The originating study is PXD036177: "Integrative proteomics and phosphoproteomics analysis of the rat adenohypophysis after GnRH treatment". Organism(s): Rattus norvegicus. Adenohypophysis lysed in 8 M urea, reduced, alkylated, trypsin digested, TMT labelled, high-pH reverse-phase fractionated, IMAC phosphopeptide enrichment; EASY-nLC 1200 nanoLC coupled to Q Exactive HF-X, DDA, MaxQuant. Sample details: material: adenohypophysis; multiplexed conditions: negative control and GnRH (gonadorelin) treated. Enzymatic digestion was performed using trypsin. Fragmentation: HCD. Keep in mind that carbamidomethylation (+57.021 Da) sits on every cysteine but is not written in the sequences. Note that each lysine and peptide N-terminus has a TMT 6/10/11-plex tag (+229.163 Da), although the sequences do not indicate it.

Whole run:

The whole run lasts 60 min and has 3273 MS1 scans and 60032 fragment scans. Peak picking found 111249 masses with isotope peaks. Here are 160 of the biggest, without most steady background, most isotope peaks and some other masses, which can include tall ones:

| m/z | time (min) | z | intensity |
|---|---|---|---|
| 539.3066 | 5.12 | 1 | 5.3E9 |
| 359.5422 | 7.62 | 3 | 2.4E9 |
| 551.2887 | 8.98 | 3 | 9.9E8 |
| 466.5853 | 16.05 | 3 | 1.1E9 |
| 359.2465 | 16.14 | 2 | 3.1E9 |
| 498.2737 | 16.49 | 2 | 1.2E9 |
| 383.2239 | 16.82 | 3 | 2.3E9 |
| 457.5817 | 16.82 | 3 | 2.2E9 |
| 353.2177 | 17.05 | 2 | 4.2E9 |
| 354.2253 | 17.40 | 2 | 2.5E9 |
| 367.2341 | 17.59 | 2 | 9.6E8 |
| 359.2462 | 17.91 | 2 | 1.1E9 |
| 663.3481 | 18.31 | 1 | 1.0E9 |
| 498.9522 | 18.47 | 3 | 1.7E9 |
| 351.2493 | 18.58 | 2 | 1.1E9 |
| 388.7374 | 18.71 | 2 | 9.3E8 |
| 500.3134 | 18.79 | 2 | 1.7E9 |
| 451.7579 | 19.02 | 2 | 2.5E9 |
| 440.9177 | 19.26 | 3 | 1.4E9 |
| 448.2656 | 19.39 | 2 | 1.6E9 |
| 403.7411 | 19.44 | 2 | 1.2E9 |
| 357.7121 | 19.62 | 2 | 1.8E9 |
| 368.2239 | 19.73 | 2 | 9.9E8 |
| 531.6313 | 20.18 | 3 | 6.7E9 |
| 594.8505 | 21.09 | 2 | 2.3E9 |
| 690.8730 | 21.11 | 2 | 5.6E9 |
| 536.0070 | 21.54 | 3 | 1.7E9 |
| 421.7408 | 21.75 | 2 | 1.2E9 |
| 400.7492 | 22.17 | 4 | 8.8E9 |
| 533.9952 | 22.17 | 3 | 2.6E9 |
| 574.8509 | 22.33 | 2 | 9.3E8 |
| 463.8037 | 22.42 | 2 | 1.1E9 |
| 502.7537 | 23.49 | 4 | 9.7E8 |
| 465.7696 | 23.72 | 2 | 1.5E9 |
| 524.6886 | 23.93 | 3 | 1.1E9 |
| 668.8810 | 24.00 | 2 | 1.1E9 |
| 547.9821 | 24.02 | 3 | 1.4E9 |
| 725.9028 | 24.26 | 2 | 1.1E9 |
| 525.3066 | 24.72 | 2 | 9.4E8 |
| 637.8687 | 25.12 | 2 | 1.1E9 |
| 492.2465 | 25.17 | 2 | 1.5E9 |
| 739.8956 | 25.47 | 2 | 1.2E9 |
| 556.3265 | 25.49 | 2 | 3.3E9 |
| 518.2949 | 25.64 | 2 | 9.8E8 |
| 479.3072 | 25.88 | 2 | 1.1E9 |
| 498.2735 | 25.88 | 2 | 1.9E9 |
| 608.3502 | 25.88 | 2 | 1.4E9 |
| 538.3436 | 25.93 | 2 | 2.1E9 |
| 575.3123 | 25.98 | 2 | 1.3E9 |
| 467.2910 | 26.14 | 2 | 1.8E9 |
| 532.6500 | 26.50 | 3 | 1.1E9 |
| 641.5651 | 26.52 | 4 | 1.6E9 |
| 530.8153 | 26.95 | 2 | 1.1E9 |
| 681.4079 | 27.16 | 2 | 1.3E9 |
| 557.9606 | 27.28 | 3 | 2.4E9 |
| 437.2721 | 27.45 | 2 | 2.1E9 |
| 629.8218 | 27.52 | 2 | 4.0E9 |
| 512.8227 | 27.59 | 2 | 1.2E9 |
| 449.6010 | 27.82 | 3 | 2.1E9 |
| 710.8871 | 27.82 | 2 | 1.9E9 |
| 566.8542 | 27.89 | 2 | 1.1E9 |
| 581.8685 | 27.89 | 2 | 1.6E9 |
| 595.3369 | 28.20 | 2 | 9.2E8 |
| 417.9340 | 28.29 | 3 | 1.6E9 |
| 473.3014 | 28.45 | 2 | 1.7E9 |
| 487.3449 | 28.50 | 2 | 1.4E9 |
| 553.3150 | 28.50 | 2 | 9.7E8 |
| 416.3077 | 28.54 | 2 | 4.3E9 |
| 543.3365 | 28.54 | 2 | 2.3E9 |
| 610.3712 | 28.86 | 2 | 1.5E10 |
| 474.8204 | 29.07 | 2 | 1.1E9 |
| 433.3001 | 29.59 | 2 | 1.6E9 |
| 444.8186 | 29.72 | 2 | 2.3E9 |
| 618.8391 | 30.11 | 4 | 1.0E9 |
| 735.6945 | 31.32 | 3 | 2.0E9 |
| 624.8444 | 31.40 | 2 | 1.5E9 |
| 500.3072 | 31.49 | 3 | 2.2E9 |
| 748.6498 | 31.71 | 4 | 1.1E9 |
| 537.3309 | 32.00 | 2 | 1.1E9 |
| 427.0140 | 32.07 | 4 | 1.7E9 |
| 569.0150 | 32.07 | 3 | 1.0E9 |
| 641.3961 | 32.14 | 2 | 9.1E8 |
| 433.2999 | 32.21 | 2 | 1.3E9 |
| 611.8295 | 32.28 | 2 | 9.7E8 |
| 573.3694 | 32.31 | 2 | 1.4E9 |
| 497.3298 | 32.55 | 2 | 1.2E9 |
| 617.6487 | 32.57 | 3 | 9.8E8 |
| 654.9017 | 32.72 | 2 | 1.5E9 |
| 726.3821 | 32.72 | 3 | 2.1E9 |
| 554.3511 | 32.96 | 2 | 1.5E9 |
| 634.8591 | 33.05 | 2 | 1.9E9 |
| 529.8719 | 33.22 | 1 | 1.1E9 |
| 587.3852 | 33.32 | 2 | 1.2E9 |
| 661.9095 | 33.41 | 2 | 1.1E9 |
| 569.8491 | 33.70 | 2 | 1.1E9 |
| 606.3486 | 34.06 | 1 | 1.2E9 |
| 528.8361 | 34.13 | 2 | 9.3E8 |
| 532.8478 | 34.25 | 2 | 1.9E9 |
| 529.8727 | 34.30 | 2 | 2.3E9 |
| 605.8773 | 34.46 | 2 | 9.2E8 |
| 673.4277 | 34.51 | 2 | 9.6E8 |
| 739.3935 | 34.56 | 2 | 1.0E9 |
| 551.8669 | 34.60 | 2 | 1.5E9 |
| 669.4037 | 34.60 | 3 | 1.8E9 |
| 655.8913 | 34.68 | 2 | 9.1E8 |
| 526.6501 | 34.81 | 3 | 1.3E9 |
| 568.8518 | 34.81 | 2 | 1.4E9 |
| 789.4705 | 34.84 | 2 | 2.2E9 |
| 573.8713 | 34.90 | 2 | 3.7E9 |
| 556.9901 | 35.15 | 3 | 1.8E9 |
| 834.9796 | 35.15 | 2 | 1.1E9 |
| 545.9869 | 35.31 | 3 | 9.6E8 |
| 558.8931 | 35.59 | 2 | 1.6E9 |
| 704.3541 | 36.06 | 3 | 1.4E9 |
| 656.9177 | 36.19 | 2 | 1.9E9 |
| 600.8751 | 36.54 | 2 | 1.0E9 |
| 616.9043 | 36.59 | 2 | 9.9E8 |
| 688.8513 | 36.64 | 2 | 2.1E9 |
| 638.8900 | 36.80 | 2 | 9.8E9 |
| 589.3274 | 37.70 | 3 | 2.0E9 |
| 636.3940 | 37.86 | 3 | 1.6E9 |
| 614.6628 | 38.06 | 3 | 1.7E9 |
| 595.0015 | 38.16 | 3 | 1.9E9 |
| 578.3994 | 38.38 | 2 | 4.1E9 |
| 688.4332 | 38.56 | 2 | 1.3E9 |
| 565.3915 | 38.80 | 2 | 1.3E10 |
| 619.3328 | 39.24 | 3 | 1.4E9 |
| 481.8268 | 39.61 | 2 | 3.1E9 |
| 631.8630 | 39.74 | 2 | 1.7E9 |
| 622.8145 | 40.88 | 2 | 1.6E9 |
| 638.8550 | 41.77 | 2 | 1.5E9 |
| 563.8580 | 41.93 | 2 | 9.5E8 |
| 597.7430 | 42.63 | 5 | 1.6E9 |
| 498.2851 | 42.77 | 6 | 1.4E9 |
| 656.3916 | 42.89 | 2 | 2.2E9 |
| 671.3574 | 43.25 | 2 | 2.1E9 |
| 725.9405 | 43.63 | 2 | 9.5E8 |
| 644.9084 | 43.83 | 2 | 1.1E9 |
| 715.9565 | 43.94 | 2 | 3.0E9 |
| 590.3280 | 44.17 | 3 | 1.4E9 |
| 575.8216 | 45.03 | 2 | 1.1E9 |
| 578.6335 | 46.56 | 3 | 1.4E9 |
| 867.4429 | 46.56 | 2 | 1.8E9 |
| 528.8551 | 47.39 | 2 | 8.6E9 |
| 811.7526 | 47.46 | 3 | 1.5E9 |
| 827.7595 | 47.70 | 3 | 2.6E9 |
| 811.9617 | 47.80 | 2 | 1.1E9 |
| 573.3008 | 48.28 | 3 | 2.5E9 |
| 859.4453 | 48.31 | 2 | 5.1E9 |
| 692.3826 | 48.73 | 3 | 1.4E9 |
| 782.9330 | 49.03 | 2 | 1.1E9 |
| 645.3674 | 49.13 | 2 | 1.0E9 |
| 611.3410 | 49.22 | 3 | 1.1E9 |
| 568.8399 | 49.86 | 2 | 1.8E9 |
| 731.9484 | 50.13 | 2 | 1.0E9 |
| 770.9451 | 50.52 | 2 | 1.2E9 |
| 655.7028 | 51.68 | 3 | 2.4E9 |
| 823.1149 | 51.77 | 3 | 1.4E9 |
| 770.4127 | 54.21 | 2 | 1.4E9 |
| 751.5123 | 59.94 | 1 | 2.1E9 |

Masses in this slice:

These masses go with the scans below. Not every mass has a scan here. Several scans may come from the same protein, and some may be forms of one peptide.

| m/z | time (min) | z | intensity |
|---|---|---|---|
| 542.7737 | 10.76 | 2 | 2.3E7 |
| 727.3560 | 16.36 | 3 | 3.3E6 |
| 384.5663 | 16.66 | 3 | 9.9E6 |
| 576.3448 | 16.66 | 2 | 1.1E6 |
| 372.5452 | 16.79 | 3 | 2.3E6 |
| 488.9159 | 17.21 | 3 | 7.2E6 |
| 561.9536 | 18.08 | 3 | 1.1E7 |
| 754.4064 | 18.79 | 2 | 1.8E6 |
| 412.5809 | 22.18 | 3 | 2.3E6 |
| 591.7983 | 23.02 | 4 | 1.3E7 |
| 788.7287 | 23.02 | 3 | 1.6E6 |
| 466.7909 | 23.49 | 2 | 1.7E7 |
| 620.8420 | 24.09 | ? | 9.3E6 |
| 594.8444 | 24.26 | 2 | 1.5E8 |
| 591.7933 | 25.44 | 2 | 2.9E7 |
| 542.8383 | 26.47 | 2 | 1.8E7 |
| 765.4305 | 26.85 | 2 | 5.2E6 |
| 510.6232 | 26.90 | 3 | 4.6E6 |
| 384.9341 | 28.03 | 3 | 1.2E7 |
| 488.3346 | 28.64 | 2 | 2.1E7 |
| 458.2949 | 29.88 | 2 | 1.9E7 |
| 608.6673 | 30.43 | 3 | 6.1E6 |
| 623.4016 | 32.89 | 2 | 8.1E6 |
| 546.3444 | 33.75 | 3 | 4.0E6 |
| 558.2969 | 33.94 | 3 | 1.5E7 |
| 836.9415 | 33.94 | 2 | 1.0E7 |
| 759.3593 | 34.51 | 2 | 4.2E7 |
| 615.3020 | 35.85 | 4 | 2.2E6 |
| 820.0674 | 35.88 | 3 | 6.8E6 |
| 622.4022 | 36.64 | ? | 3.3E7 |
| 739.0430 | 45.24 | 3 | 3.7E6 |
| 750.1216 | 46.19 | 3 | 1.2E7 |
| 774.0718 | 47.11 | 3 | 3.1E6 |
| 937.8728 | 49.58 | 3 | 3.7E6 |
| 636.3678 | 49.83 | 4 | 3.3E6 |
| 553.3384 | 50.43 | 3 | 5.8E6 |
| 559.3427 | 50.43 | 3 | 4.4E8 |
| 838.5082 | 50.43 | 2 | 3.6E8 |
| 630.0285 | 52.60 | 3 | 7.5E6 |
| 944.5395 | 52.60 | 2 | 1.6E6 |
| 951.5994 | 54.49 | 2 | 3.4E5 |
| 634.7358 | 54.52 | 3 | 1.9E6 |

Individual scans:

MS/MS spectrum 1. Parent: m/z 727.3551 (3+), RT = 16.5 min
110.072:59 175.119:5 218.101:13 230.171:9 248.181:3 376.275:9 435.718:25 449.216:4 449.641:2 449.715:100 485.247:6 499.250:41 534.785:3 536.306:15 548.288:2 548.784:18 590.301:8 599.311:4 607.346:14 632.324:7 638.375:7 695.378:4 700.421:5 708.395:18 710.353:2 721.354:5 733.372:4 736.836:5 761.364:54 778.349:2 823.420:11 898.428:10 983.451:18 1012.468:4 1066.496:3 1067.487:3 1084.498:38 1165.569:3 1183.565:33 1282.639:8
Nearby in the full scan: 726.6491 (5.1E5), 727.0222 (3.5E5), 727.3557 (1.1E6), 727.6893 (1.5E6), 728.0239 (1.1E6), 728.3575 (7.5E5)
ID: GSGSNEHVVTCDTACK
Probability correct: 99%
Source protein: Transmembrane protein 214 (Tmem214, A1L1L2)
Assignments:
- 376.275: y1
- 536.306: y2
- 607.346: y3
- 708.395: y4
- 823.420: y5
- 983.451: y6
- 1084.498: y7
- 1183.565: y8
- 1282.639: y9
- 710.353: y10++
- 632.324: b5
- 761.364: b6
- 898.428: b7
- 449.715: b7++
- 499.250: b8++
- 548.784: b9++
- 599.311: b10++
- 736.836: b12++
- 1066.496: y7-H2O
- 1165.569: y8-H2O
- 590.301: b10-H2O++
- 778.349: b13-H2O++
- 733.372: a6
- 721.354: parent-H2O+++
- 110.072: immonium H
- 230.171: intact tag

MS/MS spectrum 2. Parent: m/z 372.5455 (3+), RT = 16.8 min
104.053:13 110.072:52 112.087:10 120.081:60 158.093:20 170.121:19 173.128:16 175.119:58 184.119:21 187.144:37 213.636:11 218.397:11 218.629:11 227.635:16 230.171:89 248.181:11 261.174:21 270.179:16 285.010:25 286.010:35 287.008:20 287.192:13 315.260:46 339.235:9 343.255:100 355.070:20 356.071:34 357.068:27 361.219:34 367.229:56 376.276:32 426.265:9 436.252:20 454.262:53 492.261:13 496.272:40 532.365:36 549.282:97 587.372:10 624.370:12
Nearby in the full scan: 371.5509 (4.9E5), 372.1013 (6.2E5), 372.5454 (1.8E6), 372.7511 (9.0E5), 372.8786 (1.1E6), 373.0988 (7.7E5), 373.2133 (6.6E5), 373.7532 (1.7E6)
ID: HSLGMSVR
Probability correct: 99%
Source protein: Trafficking protein particle complex subunit 8 (Trappc8, F1M9W9)
Assignments:
- 175.119: y1
- 361.219: y3
- 492.261: y4
- 549.282: y5
- 367.229: b1
- 184.119: b1++
- 454.262: b2
- 227.635: b2++
- 624.370: b4
- 158.093: y1-NH3
- 436.252: b2-H2O
- 218.629: b2-H2O++
- 339.235: a1
- 426.265: a2
- 104.053: immonium M
- 110.072: immonium H
- 112.087: immonium R-NH3
- 230.171: intact tag

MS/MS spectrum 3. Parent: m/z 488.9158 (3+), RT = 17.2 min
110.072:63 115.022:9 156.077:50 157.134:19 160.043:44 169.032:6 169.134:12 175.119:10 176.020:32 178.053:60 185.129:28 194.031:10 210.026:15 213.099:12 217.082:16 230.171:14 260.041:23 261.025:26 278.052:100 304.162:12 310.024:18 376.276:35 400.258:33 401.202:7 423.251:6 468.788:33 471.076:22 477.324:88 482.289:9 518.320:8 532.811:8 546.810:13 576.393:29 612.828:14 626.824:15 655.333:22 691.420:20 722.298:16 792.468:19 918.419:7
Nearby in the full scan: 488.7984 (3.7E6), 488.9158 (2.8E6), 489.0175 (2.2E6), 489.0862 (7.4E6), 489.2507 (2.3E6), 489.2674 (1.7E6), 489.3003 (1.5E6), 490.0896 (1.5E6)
ID: DKFNECGH
Probability correct: 95%
Source protein: Heterogeneous nuclear ribonucleoprotein M (Hnrnpm, Q62826)
Assignments:
- 156.077: y1
- 213.099: y2
- 482.289: b4++
- 546.810: b5++
- 626.824: b6++
- 655.333: b7++
- 110.072: immonium H
- 230.171: intact tag

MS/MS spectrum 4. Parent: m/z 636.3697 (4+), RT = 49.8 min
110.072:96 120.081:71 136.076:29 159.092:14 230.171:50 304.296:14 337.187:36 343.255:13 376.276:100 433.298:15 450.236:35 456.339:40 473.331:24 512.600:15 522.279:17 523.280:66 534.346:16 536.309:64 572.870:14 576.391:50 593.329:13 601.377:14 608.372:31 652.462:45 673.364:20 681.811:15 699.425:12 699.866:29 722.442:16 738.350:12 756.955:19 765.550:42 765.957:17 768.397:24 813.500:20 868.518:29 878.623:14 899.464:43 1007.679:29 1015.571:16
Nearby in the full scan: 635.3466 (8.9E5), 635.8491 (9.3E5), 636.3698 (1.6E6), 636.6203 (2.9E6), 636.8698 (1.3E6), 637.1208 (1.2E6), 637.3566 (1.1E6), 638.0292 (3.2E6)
ID: IIPVLLEHGLESLPEHCK
Probability correct: 99%
Source protein: DNA ligase 1 (Lig1, Q9JHY8)
Assignments:
- 376.276: y1
- 536.309: y2
- 673.364: y3
- 337.187: y3++
- 899.464: y5
- 450.236: y5++
- 699.866: y10++
- 768.397: y11++
- 512.600: y11+++
- 343.255: b1
- 456.339: b2
- 652.462: b4
- 765.550: b5
- 878.623: b6
- 1007.679: b7
- 572.870: b8++
- 601.377: b9++
- 722.442: b11++
- 765.957: b12++
- 756.955: b12-H2O++
- 813.500: b13-H2O++
- 110.072: immonium H
- 230.171: intact tag

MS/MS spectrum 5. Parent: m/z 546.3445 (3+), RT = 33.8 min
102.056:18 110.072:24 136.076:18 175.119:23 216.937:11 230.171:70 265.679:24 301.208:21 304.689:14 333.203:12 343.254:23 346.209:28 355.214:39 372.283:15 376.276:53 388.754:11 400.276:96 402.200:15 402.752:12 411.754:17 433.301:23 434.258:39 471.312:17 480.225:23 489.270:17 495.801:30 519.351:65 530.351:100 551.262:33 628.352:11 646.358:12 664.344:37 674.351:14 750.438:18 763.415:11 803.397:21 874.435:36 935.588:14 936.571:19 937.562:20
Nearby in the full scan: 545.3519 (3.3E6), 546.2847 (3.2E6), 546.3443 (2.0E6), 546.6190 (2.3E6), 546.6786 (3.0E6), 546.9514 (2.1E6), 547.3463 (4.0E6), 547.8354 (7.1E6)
ID: LQHTLVSVPGK
Probability correct: 99%
Source protein: Kelch repeat and BTB domain containing 4 (Kbtbd4, A0A0G2K102)
Assignments:
- 376.276: y1
- 433.301: y2
- 530.351: y3
- 265.679: y3++
- 343.254: b1
- 471.312: b2
- 304.689: b3++
- 355.214: b4++
- 411.754: b5++
- 346.209: b4-H2O++
- 402.752: b5-H2O++
- 495.801: b7-H2O++
- 110.072: immonium H
- 230.171: intact tag
Further peaks fit a co-eluting peptide: MQGQEAVLAMSSR, charge 3, m/z 546.28; its peaks: y1 175.119, y4 480.225, b2 489.270, y5 551.262, y6 664.344, b4 674.351, y7 763.415, b5 803.397, b6 874.435

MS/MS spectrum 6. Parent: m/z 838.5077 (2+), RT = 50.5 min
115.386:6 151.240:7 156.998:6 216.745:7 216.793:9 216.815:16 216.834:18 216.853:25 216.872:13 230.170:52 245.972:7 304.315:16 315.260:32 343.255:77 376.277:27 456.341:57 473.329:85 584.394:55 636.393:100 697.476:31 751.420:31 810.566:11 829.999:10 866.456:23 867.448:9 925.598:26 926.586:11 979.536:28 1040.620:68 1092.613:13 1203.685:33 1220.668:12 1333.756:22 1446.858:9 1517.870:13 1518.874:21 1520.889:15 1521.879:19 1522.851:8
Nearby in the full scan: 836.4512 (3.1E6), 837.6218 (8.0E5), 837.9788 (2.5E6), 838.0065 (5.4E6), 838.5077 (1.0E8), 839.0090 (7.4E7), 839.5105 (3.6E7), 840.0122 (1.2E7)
ID: IIQLLDDYPK
Probability correct: 99%
Source protein: Large ribosomal subunit protein uL10 (Rplp0, P19945)
Assignments:
- 376.277: y1
- 473.329: y2
- 636.393: y3
- 751.420: y4
- 866.456: y5
- 979.536: y6
- 1092.613: y7
- 1220.668: y8
- 1333.756: y9
- 343.255: b1
- 456.341: b2
- 584.394: b3
- 697.476: b4
- 810.566: b5
- 925.598: b6
- 1040.620: b7
- 1203.685: b8
- 315.260: a1
- 829.999: parent-NH3++
- 230.170: intact tag

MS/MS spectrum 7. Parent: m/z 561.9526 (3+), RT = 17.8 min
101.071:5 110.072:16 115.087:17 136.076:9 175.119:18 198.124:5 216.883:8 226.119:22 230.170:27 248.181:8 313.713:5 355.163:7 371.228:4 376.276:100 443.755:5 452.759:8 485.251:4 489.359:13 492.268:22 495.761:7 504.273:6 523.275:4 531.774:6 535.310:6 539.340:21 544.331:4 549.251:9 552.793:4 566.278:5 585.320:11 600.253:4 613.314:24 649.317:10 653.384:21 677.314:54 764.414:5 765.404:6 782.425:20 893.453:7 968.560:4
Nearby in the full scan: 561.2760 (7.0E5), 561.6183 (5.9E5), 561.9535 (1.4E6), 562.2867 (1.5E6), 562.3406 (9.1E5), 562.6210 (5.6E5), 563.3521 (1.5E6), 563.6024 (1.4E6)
ID: unknown

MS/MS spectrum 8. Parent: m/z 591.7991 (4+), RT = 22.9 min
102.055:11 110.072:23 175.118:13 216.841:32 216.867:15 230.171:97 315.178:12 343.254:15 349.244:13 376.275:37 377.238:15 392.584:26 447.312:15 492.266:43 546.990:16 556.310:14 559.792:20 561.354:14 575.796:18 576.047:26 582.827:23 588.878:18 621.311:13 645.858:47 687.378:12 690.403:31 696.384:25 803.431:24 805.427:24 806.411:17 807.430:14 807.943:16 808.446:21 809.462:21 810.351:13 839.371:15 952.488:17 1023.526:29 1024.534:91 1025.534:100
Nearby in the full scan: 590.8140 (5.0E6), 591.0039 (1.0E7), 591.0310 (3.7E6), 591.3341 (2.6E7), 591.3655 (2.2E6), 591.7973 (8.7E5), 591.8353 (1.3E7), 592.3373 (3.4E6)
ID: KVEWSSDTVDNEHM[+15.9949]GR
Probability correct: 90%
Source protein: E3 ubiquitin-protein ligase PPP1R11 (Ppp1r11, Q6MFY6)
Assignments:
- 175.118: y1
- 645.858: b7++
- 696.384: b8++
- 803.431: b10++
- 315.178: y3-CH4SO
- 810.351: y7-CH4SO
- 687.378: b8-H2O++
- 575.796: parent-CH4SO++++
- 102.055: immonium E
- 110.072: immonium H
- 230.171: intact tag
- 576.047: parent-CH4SO++++ isotope

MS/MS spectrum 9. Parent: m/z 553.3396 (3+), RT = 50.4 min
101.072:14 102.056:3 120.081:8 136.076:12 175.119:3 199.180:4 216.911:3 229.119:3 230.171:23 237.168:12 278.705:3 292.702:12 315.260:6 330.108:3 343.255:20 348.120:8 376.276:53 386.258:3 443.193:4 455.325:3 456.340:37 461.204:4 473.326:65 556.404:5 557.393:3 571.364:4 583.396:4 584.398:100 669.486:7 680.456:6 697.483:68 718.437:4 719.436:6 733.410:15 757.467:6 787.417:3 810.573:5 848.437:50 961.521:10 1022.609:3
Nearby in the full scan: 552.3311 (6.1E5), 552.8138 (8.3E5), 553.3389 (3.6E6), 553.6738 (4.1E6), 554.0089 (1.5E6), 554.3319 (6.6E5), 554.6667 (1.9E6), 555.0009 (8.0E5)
Compared with scan 6, this peptide measures about 18.00 Da lighter. Shared peaks include scan 6's b1, b2, b3, b4, b5, y1 and y2. Moved by the same mass: scan 6's b7 to 1022.609, y4 to 733.410, y5 to 848.437, y6 to 961.521.
ID: IIQLLDD[-18.0106]YPK
Probability correct: 85%
Also possible: other, probability 15%
Source protein: Large ribosomal subunit protein uL10 (Rplp0, P19945)
Assignments:
- 376.276: y1
- 473.326: y2
- 237.168: y2++
- 733.410: y4
- 848.437: y5
- 961.521: y6
- 343.255: b1
- 456.340: b2
- 584.398: b3
- 697.483: b4
- 810.573: b5
- 1022.609: b7
- 680.456: b4-NH3
- 315.260: a1
- 556.404: a3
- 669.486: a4
- 229.119: int(LD)
- 101.072: immonium Q
- 136.076: immonium Y
- 230.171: intact tag

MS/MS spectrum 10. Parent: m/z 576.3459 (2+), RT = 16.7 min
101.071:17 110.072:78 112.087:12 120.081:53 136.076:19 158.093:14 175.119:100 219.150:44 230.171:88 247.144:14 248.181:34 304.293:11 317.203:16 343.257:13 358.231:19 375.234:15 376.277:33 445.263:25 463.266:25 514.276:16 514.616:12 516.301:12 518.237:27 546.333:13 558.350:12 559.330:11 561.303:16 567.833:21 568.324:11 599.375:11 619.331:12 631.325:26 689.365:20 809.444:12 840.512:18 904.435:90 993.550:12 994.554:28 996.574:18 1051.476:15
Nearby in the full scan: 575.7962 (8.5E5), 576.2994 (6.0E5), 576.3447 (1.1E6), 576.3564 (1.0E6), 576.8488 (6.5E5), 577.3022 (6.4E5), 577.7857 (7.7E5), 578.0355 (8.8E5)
ID: IQQLQHR
Probability correct: 80%
Also possible: LQQHLQR, probability 15%
Different peptides fit this precursor.
Source protein: Ral guanine nucleotide dissociation stimulator like 3 (Ralgdsl3, A0ABK0LCF5), if the peptide is right
Assignments (best match):
- 175.119: y1
- 809.444: y6
- 343.257: b1
- 599.375: b3
- 840.512: b5
- 158.093: y1-NH3
- 567.833: parent-NH3++
- 101.071: immonium Q
- 110.072: immonium H
- 112.087: immonium R-NH3
- 230.171: intact tag

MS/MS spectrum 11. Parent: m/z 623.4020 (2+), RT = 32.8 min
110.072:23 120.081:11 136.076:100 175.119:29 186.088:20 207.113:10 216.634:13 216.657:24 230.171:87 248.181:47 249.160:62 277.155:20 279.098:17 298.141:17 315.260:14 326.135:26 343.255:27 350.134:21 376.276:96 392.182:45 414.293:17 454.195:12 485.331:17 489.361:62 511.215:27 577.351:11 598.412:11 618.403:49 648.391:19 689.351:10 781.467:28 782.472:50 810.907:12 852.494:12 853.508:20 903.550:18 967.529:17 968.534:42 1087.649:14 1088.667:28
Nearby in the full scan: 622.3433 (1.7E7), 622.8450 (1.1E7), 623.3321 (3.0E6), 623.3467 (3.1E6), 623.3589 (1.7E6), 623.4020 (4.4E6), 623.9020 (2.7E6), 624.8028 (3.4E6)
ID: LAAIASNK
Probability correct: 99%
Source protein: Large ribosomal subunit protein uL13m (Mrpl13, F7FDQ1)
Assignments:
- 376.276: y1
- 577.351: y3
- 648.391: y4
- 903.550: y7
- 343.255: b1
- 414.293: b2
- 485.331: b3
- 598.412: b4
- 853.508: b7-NH3
- 315.260: a1
- 230.171: intact tag

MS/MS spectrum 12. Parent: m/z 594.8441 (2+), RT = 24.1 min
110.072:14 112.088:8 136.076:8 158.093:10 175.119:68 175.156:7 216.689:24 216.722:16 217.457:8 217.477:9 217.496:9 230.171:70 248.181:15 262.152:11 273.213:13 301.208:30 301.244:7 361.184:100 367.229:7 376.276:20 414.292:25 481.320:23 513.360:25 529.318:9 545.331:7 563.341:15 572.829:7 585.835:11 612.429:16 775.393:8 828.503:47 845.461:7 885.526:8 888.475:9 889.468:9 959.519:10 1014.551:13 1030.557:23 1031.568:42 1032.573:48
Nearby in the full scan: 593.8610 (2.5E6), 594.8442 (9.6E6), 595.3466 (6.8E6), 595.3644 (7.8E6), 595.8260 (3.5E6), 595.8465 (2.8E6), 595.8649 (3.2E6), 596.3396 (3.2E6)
ID: AIVVTDGER
Probability correct: 99%
Source protein: NADP-dependent malic enzyme (Me1, P13697)
Assignments:
- 175.119: y1
- 361.184: y3
- 775.393: y7
- 888.475: y8
- 301.208: b1
- 414.292: b2
- 513.360: b3
- 612.429: b4
- 828.503: b6
- 885.526: b7
- 158.093: y1-NH3
- 273.213: a1
- 585.835: parent-H2O++
- 112.088: immonium R-NH3
- 230.171: intact tag

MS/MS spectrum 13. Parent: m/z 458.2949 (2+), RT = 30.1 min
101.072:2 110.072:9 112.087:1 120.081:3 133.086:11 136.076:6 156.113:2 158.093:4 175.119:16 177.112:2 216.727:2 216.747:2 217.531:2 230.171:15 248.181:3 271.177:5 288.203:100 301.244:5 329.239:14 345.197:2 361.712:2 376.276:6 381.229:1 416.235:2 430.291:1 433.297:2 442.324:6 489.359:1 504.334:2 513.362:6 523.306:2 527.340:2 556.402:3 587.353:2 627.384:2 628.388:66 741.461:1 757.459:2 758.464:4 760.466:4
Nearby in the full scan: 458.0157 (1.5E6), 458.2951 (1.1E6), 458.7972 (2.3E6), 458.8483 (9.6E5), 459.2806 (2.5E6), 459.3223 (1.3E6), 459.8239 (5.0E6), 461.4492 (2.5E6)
ID: not identified

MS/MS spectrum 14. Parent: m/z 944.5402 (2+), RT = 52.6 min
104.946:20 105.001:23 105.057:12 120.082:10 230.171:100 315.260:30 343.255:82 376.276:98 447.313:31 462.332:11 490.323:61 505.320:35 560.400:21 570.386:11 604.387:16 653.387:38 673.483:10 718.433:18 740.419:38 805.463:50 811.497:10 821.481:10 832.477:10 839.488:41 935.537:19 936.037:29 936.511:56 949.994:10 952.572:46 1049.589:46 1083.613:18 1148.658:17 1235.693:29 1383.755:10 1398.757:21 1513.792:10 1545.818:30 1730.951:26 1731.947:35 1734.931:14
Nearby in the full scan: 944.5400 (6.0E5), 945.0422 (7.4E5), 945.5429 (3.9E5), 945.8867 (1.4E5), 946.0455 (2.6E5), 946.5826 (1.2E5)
ID: LFYSVLMSNVEK
Probability correct: 99%
Source protein: NADP-dependent malic enzyme (Me1, P13697)
Assignments:
- 376.276: y1
- 505.320: y2
- 604.387: y3
- 718.433: y4
- 805.463: y5
- 936.511: y6
- 1049.589: y7
- 1148.658: y8
- 1235.693: y9
- 1398.757: y10
- 1545.818: y11
- 343.255: b1
- 490.323: b2
- 653.387: b3
- 740.419: b4
- 839.488: b5
- 952.572: b6
- 1083.613: b7
- 1383.755: b10
- 821.481: b5-H2O
- 315.260: a1
- 462.332: a2
- 811.497: a5
- 935.537: parent-H2O++
- 120.082: immonium F
- 230.171: intact tag
- 936.037: parent-H2O++ isotope

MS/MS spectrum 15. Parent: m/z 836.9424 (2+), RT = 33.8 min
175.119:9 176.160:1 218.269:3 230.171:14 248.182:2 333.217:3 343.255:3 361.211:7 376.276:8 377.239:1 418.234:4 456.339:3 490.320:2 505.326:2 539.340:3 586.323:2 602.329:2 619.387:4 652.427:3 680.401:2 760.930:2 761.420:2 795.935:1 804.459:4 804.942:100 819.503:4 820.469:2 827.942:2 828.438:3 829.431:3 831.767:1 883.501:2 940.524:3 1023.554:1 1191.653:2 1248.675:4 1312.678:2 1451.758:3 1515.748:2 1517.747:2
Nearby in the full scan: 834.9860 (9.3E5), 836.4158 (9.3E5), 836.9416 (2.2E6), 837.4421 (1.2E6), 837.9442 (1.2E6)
ID: MGPAM[+15.9949]GPALGAGIER
Probability correct: 99%
Source protein: Heterogeneous nuclear ribonucleoprotein M (Hnrnpm, Q62826)
Assignments:
- 175.119: y1
- 602.329: y6
- 883.501: y9
- 940.524: y10
- 1312.678: y14
- 361.211: b1
- 418.234: b2
- 586.323: b4
- 1023.554: y11-CH4SO
- 1191.653: y13-CH4SO
- 1248.675: y14-CH4SO
- 333.217: a1
- 804.942: parent-CH4SO++
- 827.942: parent-H2O++
- 230.171: intact tag
- 828.438: parent-H2O++ isotope

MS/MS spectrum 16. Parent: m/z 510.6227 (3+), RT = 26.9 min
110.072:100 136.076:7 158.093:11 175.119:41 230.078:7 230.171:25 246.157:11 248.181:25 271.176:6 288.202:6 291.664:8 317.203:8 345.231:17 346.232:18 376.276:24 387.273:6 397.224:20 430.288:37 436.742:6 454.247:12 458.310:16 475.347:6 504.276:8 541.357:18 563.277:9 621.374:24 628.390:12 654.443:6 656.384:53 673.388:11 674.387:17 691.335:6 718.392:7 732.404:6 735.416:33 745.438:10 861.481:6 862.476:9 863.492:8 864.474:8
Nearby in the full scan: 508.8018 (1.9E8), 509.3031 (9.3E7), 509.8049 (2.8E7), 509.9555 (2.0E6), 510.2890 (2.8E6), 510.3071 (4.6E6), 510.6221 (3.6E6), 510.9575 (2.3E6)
ID: TPLLGQQTSEAR
Probability correct: 99%
Source protein: Ral guanine nucleotide dissociation stimulator like 3 (Ralgdsl3, A0ABK0LCF5)
Assignments:
- 175.119: y1
- 246.157: y2
- 563.277: y5
- 691.335: y6
- 541.357: b3
- 654.443: b4
- 158.093: y1-NH3
- 230.171: intact tag

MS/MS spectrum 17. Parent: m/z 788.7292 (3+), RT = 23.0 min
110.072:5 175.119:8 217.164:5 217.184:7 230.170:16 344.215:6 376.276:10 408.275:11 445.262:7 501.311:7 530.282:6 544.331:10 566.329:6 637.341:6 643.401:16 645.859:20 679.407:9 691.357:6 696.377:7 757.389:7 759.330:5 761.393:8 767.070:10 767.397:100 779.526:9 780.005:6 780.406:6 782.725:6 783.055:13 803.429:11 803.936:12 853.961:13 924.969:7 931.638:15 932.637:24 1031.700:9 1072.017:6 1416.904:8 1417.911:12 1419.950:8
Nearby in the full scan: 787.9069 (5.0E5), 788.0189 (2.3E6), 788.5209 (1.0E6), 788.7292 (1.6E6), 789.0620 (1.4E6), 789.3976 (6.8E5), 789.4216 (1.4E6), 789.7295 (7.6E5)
The same neutral mass as scan 8, at another charge and at about the same time. Shared peaks include scan 8's b7++, b8++, b10++ and y1.
ID: KVEWSSDTVDNEHM[+15.9949]GR
Probability correct: 90%
Source protein: E3 ubiquitin-protein ligase PPP1R11 (Ppp1r11, Q6MFY6)
Assignments:
- 175.119: y1
- 759.330: y6
- 408.275: b3++
- 501.311: b4++
- 645.859: b7++
- 696.377: b8++
- 803.429: b10++
- 924.969: b12++
- 637.341: b7-NH3++
- 767.397: parent-CH4SO+++
- 782.725: parent-H2O+++
- 783.055: parent-NH3+++
- 110.072: immonium H
- 230.170: intact tag
- 803.936: b10++ isotope

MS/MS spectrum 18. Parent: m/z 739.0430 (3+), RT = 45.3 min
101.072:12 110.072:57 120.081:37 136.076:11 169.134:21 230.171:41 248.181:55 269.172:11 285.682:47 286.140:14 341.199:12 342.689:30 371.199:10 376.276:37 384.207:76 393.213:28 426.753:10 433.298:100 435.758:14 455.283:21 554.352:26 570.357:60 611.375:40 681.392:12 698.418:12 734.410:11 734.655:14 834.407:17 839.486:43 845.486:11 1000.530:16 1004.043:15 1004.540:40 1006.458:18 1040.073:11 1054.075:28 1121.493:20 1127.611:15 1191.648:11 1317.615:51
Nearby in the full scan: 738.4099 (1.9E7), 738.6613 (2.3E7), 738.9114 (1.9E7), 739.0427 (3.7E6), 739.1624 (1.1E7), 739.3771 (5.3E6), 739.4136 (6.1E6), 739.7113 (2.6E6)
ID: IHGM[+15.9949]TIPVDGDYFTFTR
Probability correct: 90%
Source protein: Retinal dehydrogenase 2 (Aldh1a2, Q63639)
Assignments:
- 1006.458: y8
- 1121.493: y9
- 1317.615: y11
- 269.172: b3++
- 342.689: b4++
- 393.213: b5++
- 384.207: b5-H2O++
- 1191.648: b9-H2O
- 110.072: immonium H
- 120.081: immonium F
- 136.076: immonium Y
- 230.171: intact tag

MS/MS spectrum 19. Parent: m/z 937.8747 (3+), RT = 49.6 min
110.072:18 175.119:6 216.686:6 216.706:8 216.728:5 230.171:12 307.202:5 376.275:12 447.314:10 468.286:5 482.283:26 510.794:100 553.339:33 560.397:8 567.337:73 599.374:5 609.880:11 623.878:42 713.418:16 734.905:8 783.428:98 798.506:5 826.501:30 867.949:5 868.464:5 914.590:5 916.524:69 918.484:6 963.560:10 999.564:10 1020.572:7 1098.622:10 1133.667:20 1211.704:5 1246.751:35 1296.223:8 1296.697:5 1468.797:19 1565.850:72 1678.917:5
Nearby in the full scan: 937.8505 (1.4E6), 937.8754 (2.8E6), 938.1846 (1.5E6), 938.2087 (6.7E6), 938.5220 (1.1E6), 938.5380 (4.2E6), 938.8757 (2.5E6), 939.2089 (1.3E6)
ID: QQLNIHGLLPPCIVNQEIQVLR
Probability correct: 90%
Source protein: a variant or close relative of NADP-dependent malic enzyme (Me1, P13697)
Assignments:
- 175.119: y1
- 999.564: y8
- 1098.622: y9
- 1211.704: y10
- 1468.797: y12
- 734.905: y12++
- 1565.850: y13
- 783.428: y13++
- 599.374: b3
- 713.418: b4
- 826.501: b5
- 963.560: b6
- 482.283: b6++
- 1020.572: b7
- 510.794: b7++
- 1133.667: b8
- 567.337: b8++
- 1246.751: b9
- 623.878: b9++
- 798.506: a5
- 110.072: immonium H
- 230.171: intact tag

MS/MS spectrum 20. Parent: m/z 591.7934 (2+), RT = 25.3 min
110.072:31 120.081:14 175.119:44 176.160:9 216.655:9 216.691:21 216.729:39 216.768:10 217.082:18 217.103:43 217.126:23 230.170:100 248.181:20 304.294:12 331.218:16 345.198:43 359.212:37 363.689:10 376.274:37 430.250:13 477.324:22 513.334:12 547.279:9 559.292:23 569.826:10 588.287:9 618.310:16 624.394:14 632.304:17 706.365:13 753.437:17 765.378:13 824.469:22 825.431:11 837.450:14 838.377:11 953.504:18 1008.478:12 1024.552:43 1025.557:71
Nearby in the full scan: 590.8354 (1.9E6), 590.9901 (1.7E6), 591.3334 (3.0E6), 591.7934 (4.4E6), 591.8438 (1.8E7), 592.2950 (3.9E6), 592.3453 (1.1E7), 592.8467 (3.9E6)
ID: DMAAFNER
Probability correct: 98%
Source protein: NADP-dependent malic enzyme (Me1, P13697)
Assignments:
- 175.119: y1
- 838.377: y7
- 345.198: b1
- 547.279: b3
- 618.310: b4
- 765.378: b5
- 1008.478: b7
- 120.081: immonium F
- 230.170: intact tag

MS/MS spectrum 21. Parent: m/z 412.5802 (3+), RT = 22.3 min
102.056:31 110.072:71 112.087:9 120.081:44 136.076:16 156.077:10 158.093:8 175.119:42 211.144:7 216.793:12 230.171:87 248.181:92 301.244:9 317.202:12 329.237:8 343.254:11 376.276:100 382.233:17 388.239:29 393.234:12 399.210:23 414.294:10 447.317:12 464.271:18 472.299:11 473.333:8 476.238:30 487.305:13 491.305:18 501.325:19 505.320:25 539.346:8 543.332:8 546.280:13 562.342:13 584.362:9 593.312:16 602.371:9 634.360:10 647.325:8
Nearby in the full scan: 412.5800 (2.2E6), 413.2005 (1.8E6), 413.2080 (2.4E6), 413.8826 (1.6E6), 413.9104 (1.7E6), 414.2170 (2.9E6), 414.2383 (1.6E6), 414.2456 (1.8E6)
ID: ASLTEEK
Probability correct: 98%
Source protein: NADP-dependent malic enzyme (Me1, P13697) (or a close relative)
Assignments:
- 376.276: y1
- 505.320: y2
- 634.360: y3
- 388.239: b2
- 501.325: b3
- 602.371: b4
- 487.305: y2-H2O
- 584.362: b4-H2O
- 473.333: a3
- 102.056: immonium E
- 230.171: intact tag

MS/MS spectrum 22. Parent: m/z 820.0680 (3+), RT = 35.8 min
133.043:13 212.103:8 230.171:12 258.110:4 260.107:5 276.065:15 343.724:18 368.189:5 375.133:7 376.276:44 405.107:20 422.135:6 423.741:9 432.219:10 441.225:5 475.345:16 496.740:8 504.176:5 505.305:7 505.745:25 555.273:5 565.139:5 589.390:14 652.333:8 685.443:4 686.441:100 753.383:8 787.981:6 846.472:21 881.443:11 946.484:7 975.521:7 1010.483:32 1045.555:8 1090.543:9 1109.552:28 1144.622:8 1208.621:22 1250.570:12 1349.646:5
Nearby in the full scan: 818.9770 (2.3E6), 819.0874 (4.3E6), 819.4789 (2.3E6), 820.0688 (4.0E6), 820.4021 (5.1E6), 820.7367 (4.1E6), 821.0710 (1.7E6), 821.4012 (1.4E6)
ID: FQM[+15.9949]TQEVVCDECPNVK
Probability correct: 99%
Source protein: DnaJ homolog subfamily B member 11 (Dnajb11, Q6TUG0)
Assignments:
- 376.276: y1
- 475.345: y2
- 589.390: y3
- 686.441: y4
- 343.724: y4++
- 846.472: y5
- 423.741: y5++
- 975.521: y6
- 1090.543: y7
- 1250.570: y8
- 1349.646: y9
- 652.333: b3
- 753.383: b4
- 881.443: b5
- 1010.483: b6
- 1109.552: b7
- 1208.621: b8
- 946.484: b6-CH4SO
- 1045.555: b7-CH4SO
- 1144.622: b8-CH4SO
- 212.103: int(PN)
- 258.110: int(QE)
- 260.107: int(VC)
- 276.065: int(CD)
- 375.133: int(VCD)
- 405.107: int(CDE)
- 504.176: int(VCDE)
- 565.139: int(CDEC)
- 133.043: immonium C(cam)
- 230.171: intact tag

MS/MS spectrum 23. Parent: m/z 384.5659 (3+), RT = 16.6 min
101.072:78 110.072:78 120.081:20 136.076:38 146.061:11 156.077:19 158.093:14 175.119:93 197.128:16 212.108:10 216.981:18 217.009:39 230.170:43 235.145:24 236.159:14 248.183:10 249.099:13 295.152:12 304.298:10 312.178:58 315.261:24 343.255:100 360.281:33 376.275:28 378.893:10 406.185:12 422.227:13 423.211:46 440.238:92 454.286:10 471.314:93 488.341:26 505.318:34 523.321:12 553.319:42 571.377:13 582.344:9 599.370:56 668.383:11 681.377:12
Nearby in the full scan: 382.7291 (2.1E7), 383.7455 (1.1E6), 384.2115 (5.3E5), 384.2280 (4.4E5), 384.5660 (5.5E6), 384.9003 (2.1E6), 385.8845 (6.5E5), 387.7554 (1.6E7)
ID: IQQLQHR
Probability correct: 99%
Source protein: Ral guanine nucleotide dissociation stimulator like 3 (Ralgdsl3, A0ABK0LCF5)
Assignments:
- 175.119: y1
- 312.178: y2
- 440.238: y3
- 553.319: y4
- 681.377: y5
- 343.255: b1
- 471.314: b2
- 599.370: b3
- 158.093: y1-NH3
- 295.152: y2-NH3
- 422.227: y3-H2O
- 423.211: y3-NH3
- 212.108: y3-NH3++
- 454.286: b2-NH3
- 582.344: b3-NH3
- 315.261: a1
- 571.377: a3
- 378.893: parent-NH3+++
- 101.072: immonium Q
- 110.072: immonium H
- 230.170: intact tag

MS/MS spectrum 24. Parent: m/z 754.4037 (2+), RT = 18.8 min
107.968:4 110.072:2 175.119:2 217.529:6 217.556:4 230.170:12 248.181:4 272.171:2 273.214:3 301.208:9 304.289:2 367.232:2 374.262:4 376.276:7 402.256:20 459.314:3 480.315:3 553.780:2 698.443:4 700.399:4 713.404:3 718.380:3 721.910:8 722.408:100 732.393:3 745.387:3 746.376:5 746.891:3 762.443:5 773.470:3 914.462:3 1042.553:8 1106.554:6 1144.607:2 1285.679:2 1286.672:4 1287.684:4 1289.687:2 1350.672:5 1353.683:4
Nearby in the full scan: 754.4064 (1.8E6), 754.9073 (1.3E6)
ID: ATPSCPAAM[+15.9949]K
Probability correct: 98%
Source protein: Transmembrane protein 214 (Tmem214, A1L1L2)
Assignments:
- 376.276: y1
- 762.443: y5
- 1106.554: y8
- 553.780: y8++
- 301.208: b1
- 402.256: b2
- 746.376: b5
- 914.462: b7
- 459.314: y2-CH4SO
- 698.443: y5-CH4SO
- 1042.553: y8-CH4SO
- 273.214: a1
- 374.262: a2
- 718.380: a5
- 722.408: parent-CH4SO++
- 230.170: intact tag

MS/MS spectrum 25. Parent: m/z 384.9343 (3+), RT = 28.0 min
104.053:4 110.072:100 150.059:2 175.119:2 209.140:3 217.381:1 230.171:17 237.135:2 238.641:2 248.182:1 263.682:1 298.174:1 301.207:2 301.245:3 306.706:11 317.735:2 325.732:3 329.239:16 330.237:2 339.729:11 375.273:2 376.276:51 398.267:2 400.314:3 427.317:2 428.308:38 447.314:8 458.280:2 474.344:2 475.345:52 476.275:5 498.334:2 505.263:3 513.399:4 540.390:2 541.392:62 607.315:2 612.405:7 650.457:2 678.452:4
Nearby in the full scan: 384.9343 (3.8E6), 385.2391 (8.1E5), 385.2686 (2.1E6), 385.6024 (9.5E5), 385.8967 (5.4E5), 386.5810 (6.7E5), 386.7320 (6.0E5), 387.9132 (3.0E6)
ID: unknown

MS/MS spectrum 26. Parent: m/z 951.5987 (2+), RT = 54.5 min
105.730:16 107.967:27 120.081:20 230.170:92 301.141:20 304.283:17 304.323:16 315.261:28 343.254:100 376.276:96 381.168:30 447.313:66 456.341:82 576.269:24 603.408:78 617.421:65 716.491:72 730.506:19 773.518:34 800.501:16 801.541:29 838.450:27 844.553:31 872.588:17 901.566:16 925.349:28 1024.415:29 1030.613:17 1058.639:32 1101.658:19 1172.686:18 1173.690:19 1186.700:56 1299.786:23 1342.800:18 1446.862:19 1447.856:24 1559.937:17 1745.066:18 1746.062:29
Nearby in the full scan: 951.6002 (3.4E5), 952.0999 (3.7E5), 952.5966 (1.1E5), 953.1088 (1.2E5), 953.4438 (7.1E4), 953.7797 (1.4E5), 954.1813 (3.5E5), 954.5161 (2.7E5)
ID: ILFLGAGEAALGIAK
Probability correct: 99%
Source protein: Malic enzyme (Me2, A0A0G2K502)
Assignments:
- 376.276: y1
- 447.313: y2
- 617.421: y4
- 730.506: y5
- 801.541: y6
- 872.588: y7
- 1058.639: y9
- 1186.700: y11
- 1299.786: y12
- 1446.862: y13
- 1559.937: y14
- 343.254: b1
- 456.341: b2
- 603.408: b3
- 716.491: b4
- 773.518: b5
- 844.553: b6
- 901.566: b7
- 1030.613: b8
- 1101.658: b9
- 1172.686: b10
- 1342.800: b12
- 315.261: a1
- 120.081: immonium F
- 230.170: intact tag
- 1173.690: b10 isotope
- 1447.856: y13 isotope

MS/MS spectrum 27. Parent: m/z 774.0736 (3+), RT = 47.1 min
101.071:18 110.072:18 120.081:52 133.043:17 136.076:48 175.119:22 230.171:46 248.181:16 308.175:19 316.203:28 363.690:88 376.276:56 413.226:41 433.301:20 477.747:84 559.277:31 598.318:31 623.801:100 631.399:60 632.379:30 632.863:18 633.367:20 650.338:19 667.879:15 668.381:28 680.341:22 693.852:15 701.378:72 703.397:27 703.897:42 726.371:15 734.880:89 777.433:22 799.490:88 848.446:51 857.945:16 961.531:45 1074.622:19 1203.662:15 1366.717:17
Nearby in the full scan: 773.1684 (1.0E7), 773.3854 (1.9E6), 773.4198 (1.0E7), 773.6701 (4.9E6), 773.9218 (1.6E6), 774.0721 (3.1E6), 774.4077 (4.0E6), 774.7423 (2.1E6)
ID: GSSHQVEYEILFPGCVLR
Probability correct: 99%
Source protein: SEC14-like protein 3 (Sec14l3, Q9Z1J8) (or a close relative)
Assignments:
- 175.119: y1
- 701.378: y6
- 848.446: y7
- 961.531: y8
- 1074.622: y9
- 1203.662: y10
- 1366.717: y11
- 598.318: b4
- 726.371: b5
- 363.690: b5++
- 413.226: b6++
- 477.747: b7++
- 559.277: b8++
- 623.801: b9++
- 680.341: b10++
- 101.071: immonium Q
- 110.072: immonium H
- 120.081: immonium F
- 133.043: immonium C(cam)
- 136.076: immonium Y
- 230.171: intact tag

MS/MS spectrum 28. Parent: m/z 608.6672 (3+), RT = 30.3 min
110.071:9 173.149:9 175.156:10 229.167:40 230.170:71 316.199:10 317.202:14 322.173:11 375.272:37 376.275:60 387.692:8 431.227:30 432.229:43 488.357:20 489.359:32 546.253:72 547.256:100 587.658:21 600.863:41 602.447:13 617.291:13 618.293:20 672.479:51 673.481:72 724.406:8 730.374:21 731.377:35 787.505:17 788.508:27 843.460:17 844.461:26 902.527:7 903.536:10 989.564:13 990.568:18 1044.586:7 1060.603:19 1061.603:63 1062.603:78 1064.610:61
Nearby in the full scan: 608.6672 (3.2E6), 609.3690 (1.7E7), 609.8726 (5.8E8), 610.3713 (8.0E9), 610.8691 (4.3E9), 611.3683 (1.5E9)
ID: EFHMVQVSSSSK
Probability correct: 55%
Also possible: M[+15.9949]SAGGDFGNPLRK, probability 5%; other, probability 40%
Different peptides fit this precursor.
Source protein: Trafficking protein particle complex subunit 8 (Trappc8, F1M9W9), if the peptide is right
Assignments (best match):
- 376.275: y1
- 724.406: y5
- 322.173: b3++
- 387.692: b4++
- 110.071: immonium H
- 230.170: intact tag

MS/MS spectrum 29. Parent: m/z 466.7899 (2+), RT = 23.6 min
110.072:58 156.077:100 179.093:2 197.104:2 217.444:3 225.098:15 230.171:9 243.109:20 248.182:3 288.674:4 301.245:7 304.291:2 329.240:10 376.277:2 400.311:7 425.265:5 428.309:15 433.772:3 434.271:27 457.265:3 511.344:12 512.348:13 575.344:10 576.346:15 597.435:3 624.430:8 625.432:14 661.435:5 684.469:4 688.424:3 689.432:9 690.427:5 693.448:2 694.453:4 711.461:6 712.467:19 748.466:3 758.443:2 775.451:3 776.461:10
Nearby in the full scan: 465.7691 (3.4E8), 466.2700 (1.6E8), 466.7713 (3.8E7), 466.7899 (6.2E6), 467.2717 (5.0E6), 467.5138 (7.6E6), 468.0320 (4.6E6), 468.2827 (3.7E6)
ID: no reliable match

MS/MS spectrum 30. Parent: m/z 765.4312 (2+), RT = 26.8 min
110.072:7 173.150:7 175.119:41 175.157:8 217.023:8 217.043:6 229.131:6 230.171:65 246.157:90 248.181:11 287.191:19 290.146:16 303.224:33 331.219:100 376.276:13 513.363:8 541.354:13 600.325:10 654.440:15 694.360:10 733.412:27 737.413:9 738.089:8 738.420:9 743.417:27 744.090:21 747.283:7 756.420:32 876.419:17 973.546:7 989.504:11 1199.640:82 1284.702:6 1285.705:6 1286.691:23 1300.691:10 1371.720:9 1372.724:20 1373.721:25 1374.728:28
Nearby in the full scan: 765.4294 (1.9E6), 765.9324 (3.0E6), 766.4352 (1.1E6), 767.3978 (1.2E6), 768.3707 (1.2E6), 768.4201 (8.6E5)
Same neutral mass as scan 16, at another charge and at about the same time. Recurring here: that scan's b3, b4, y1 and y2.
ID: TPLLGQQTSEAR
Probability correct: 90%
Source protein: Ral guanine nucleotide dissociation stimulator like 3 (Ralgdsl3, A0ABK0LCF5)
Assignments:
- 175.119: y1
- 246.157: y2
- 876.419: y8
- 989.504: y9
- 1199.640: y11
- 600.325: y11++
- 331.219: b1
- 541.354: b3
- 654.440: b4
- 1284.702: b10
- 229.131: y2-NH3
- 303.224: a1
- 513.363: a3
- 756.420: parent-H2O++
- 230.171: intact tag
- 1285.705: b10 isotope

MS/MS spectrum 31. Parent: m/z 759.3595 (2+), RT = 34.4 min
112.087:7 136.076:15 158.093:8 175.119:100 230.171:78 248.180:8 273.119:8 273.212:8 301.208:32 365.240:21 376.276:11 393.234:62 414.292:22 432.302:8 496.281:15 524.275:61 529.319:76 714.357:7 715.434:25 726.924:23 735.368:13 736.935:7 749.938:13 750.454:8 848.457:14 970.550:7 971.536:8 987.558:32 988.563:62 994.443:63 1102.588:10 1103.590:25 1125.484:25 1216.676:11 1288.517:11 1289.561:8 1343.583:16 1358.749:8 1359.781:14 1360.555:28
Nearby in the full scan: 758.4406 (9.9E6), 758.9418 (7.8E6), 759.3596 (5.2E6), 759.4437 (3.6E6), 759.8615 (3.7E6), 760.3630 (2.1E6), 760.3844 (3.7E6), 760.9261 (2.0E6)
ID: YMPGGLCGYDR
Probability correct: 99%
Source protein: SEC14-like protein 3 (Sec14l3, Q9Z1J8)
Assignments:
- 175.119: y1
- 994.443: y9
- 1125.484: y10
- 393.234: b1
- 524.275: b2
- 735.368: b5
- 848.457: b6
- 158.093: y1-NH3
- 273.119: y2-NH3
- 365.240: a1
- 496.281: a2
- 112.087: immonium R-NH3
- 136.076: immonium Y
- 230.171: intact tag

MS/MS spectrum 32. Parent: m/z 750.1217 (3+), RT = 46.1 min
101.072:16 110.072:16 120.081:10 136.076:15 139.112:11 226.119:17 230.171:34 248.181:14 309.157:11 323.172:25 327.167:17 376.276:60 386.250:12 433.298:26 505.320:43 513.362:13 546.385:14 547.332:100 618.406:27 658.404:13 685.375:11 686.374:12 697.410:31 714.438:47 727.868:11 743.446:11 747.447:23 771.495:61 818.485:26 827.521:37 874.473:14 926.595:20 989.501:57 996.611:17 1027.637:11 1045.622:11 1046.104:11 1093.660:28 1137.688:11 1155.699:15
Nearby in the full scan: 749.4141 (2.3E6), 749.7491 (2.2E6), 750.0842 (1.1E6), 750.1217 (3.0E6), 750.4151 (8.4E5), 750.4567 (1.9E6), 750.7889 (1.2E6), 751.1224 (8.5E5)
ID: IAVSNIVTQPPQPGAIGK
Probability correct: 99%
Source protein: Trafficking protein particle complex subunit 8 (Trappc8, F1M9W9)
Assignments:
- 376.276: y1
- 433.298: y2
- 546.385: y3
- 771.495: y6
- 386.250: y6++
- 996.611: y8
- 1093.660: y9
- 547.332: y9++
- 513.362: b3
- 714.438: b5
- 827.521: b6
- 926.595: b7
- 1027.637: b8
- 1155.699: b9
- 697.410: b5-NH3
- 1137.688: b9-H2O
- 226.119: int(QP)
- 309.157: int(TQP-H2O)
- 323.172: int(QPP)
- 327.167: int(TQP)
- 101.072: immonium Q
- 230.171: intact tag

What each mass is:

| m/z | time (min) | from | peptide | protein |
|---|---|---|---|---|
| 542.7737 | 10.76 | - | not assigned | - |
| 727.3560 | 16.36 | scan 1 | GSGSNEHVVTCDTACK | Tmem214 |
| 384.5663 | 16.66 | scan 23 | IQQLQHR | Ralgdsl3 |
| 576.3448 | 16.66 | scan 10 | IQQLQHR (uncertain) | Ralgdsl3, if the peptide is right |
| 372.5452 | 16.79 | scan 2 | HSLGMSVR | Trappc8 |
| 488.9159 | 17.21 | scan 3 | DKFNECGH | Hnrnpm |
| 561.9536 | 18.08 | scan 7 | not assigned | - |
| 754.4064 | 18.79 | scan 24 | ATPSCPAAM[+15.9949]K | Tmem214 |
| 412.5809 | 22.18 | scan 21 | ASLTEEK | Me1 (or a close relative) |
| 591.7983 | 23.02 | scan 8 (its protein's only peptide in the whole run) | KVEWSSDTVDNEHM[+15.9949]GR | Ppp1r11 (rests on one peptide) |
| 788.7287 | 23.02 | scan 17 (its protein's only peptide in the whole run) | KVEWSSDTVDNEHM[+15.9949]GR | Ppp1r11 (rests on one peptide) |
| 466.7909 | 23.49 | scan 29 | not assigned | - |
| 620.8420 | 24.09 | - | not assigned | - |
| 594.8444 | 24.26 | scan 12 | AIVVTDGER | Me1 |
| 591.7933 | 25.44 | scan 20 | DMAAFNER | Me1 |
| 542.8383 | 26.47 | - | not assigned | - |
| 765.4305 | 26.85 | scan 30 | TPLLGQQTSEAR | Ralgdsl3 |
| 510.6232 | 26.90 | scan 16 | TPLLGQQTSEAR | Ralgdsl3 |
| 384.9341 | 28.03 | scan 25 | not assigned | - |
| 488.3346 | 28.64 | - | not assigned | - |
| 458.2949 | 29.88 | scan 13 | not assigned | - |
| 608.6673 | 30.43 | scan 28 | EFHMVQVSSSSK (uncertain) | Trappc8, if the peptide is right |
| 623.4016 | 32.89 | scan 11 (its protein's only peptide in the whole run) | LAAIASNK | Mrpl13 (rests on one peptide) |
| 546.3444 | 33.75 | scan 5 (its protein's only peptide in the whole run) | LQHTLVSVPGK | Kbtbd4 (rests on one peptide) |
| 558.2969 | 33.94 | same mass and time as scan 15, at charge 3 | MGPAM[+15.9949]GPALGAGIER | Hnrnpm |
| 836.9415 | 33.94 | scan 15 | MGPAM[+15.9949]GPALGAGIER | Hnrnpm |
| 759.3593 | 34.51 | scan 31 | YMPGGLCGYDR | Sec14l3 |
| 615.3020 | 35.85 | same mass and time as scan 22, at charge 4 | FQM[+15.9949]TQEVVCDECPNVK | Dnajb11 |
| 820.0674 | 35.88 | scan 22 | FQM[+15.9949]TQEVVCDECPNVK | Dnajb11 |
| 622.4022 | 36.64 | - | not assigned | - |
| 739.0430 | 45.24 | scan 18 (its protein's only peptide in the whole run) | IHGM[+15.9949]TIPVDGDYFTFTR | Aldh1a2 (rests on one peptide) |
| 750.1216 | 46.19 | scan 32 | IAVSNIVTQPPQPGAIGK | Trappc8 |
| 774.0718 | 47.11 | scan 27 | GSSHQVEYEILFPGCVLR | Sec14l3 (or a close relative) |
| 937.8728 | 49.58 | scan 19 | QQLNIHGLLPPCIVNQEIQVLR | a variant or close relative of Me1 |
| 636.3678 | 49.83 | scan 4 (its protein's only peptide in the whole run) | IIPVLLEHGLESLPEHCK | Lig1 (rests on one peptide) |
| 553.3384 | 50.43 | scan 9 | IIQLLDD[-18.0106]YPK | Rplp0 |
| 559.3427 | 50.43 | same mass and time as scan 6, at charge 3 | IIQLLDDYPK | Rplp0 |
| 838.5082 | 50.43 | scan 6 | IIQLLDDYPK | Rplp0 |
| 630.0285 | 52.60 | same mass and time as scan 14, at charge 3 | LFYSVLMSNVEK | Me1 |
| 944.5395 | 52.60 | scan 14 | LFYSVLMSNVEK | Me1 |
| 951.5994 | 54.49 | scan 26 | ILFLGAGEAALGIAK | Me2 |
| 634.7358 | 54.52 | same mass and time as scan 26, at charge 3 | ILFLGAGEAALGIAK | Me2 |

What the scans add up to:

- Scans 1 and 24: 2 peptides of Transmembrane protein 214 (Tmem214, A1L1L2). These scans cover residues 371-380 and 452-467 of its 685 residues.
- Scans 2 and 32: 2 peptides of Trafficking protein particle complex subunit 8 (Trappc8, F1M9W9). These scans cover residues 70-87 and 871-878 of its 1440 residues. Scan 28 may belong here too.
- Scans 3 and 15: 2 peptides of Heterogeneous nuclear ribonucleoprotein M (Hnrnpm, Q62826). These scans cover residues 552-566 and 631-638 of its 690 residues.
- Scans 12, 14, 19, 20 and 21: 5 peptides of NADP-dependent malic enzyme (Me1, P13697) or of its close relatives.
- Scans 16, 23 and 30: 2 peptides of Ral guanine nucleotide dissociation stimulator like 3 (Ralgdsl3, A0ABK0LCF5). These scans cover residues 512-518 and 654-665 of its 760 residues. Scan 10 may belong here too.
- Scans 27 and 31: 2 peptides of SEC14-like protein 3 (Sec14l3, Q9Z1J8). These scans cover residues 83-93 and 287-304 of its 400 residues. 1 of the peptides could also come from a close relative.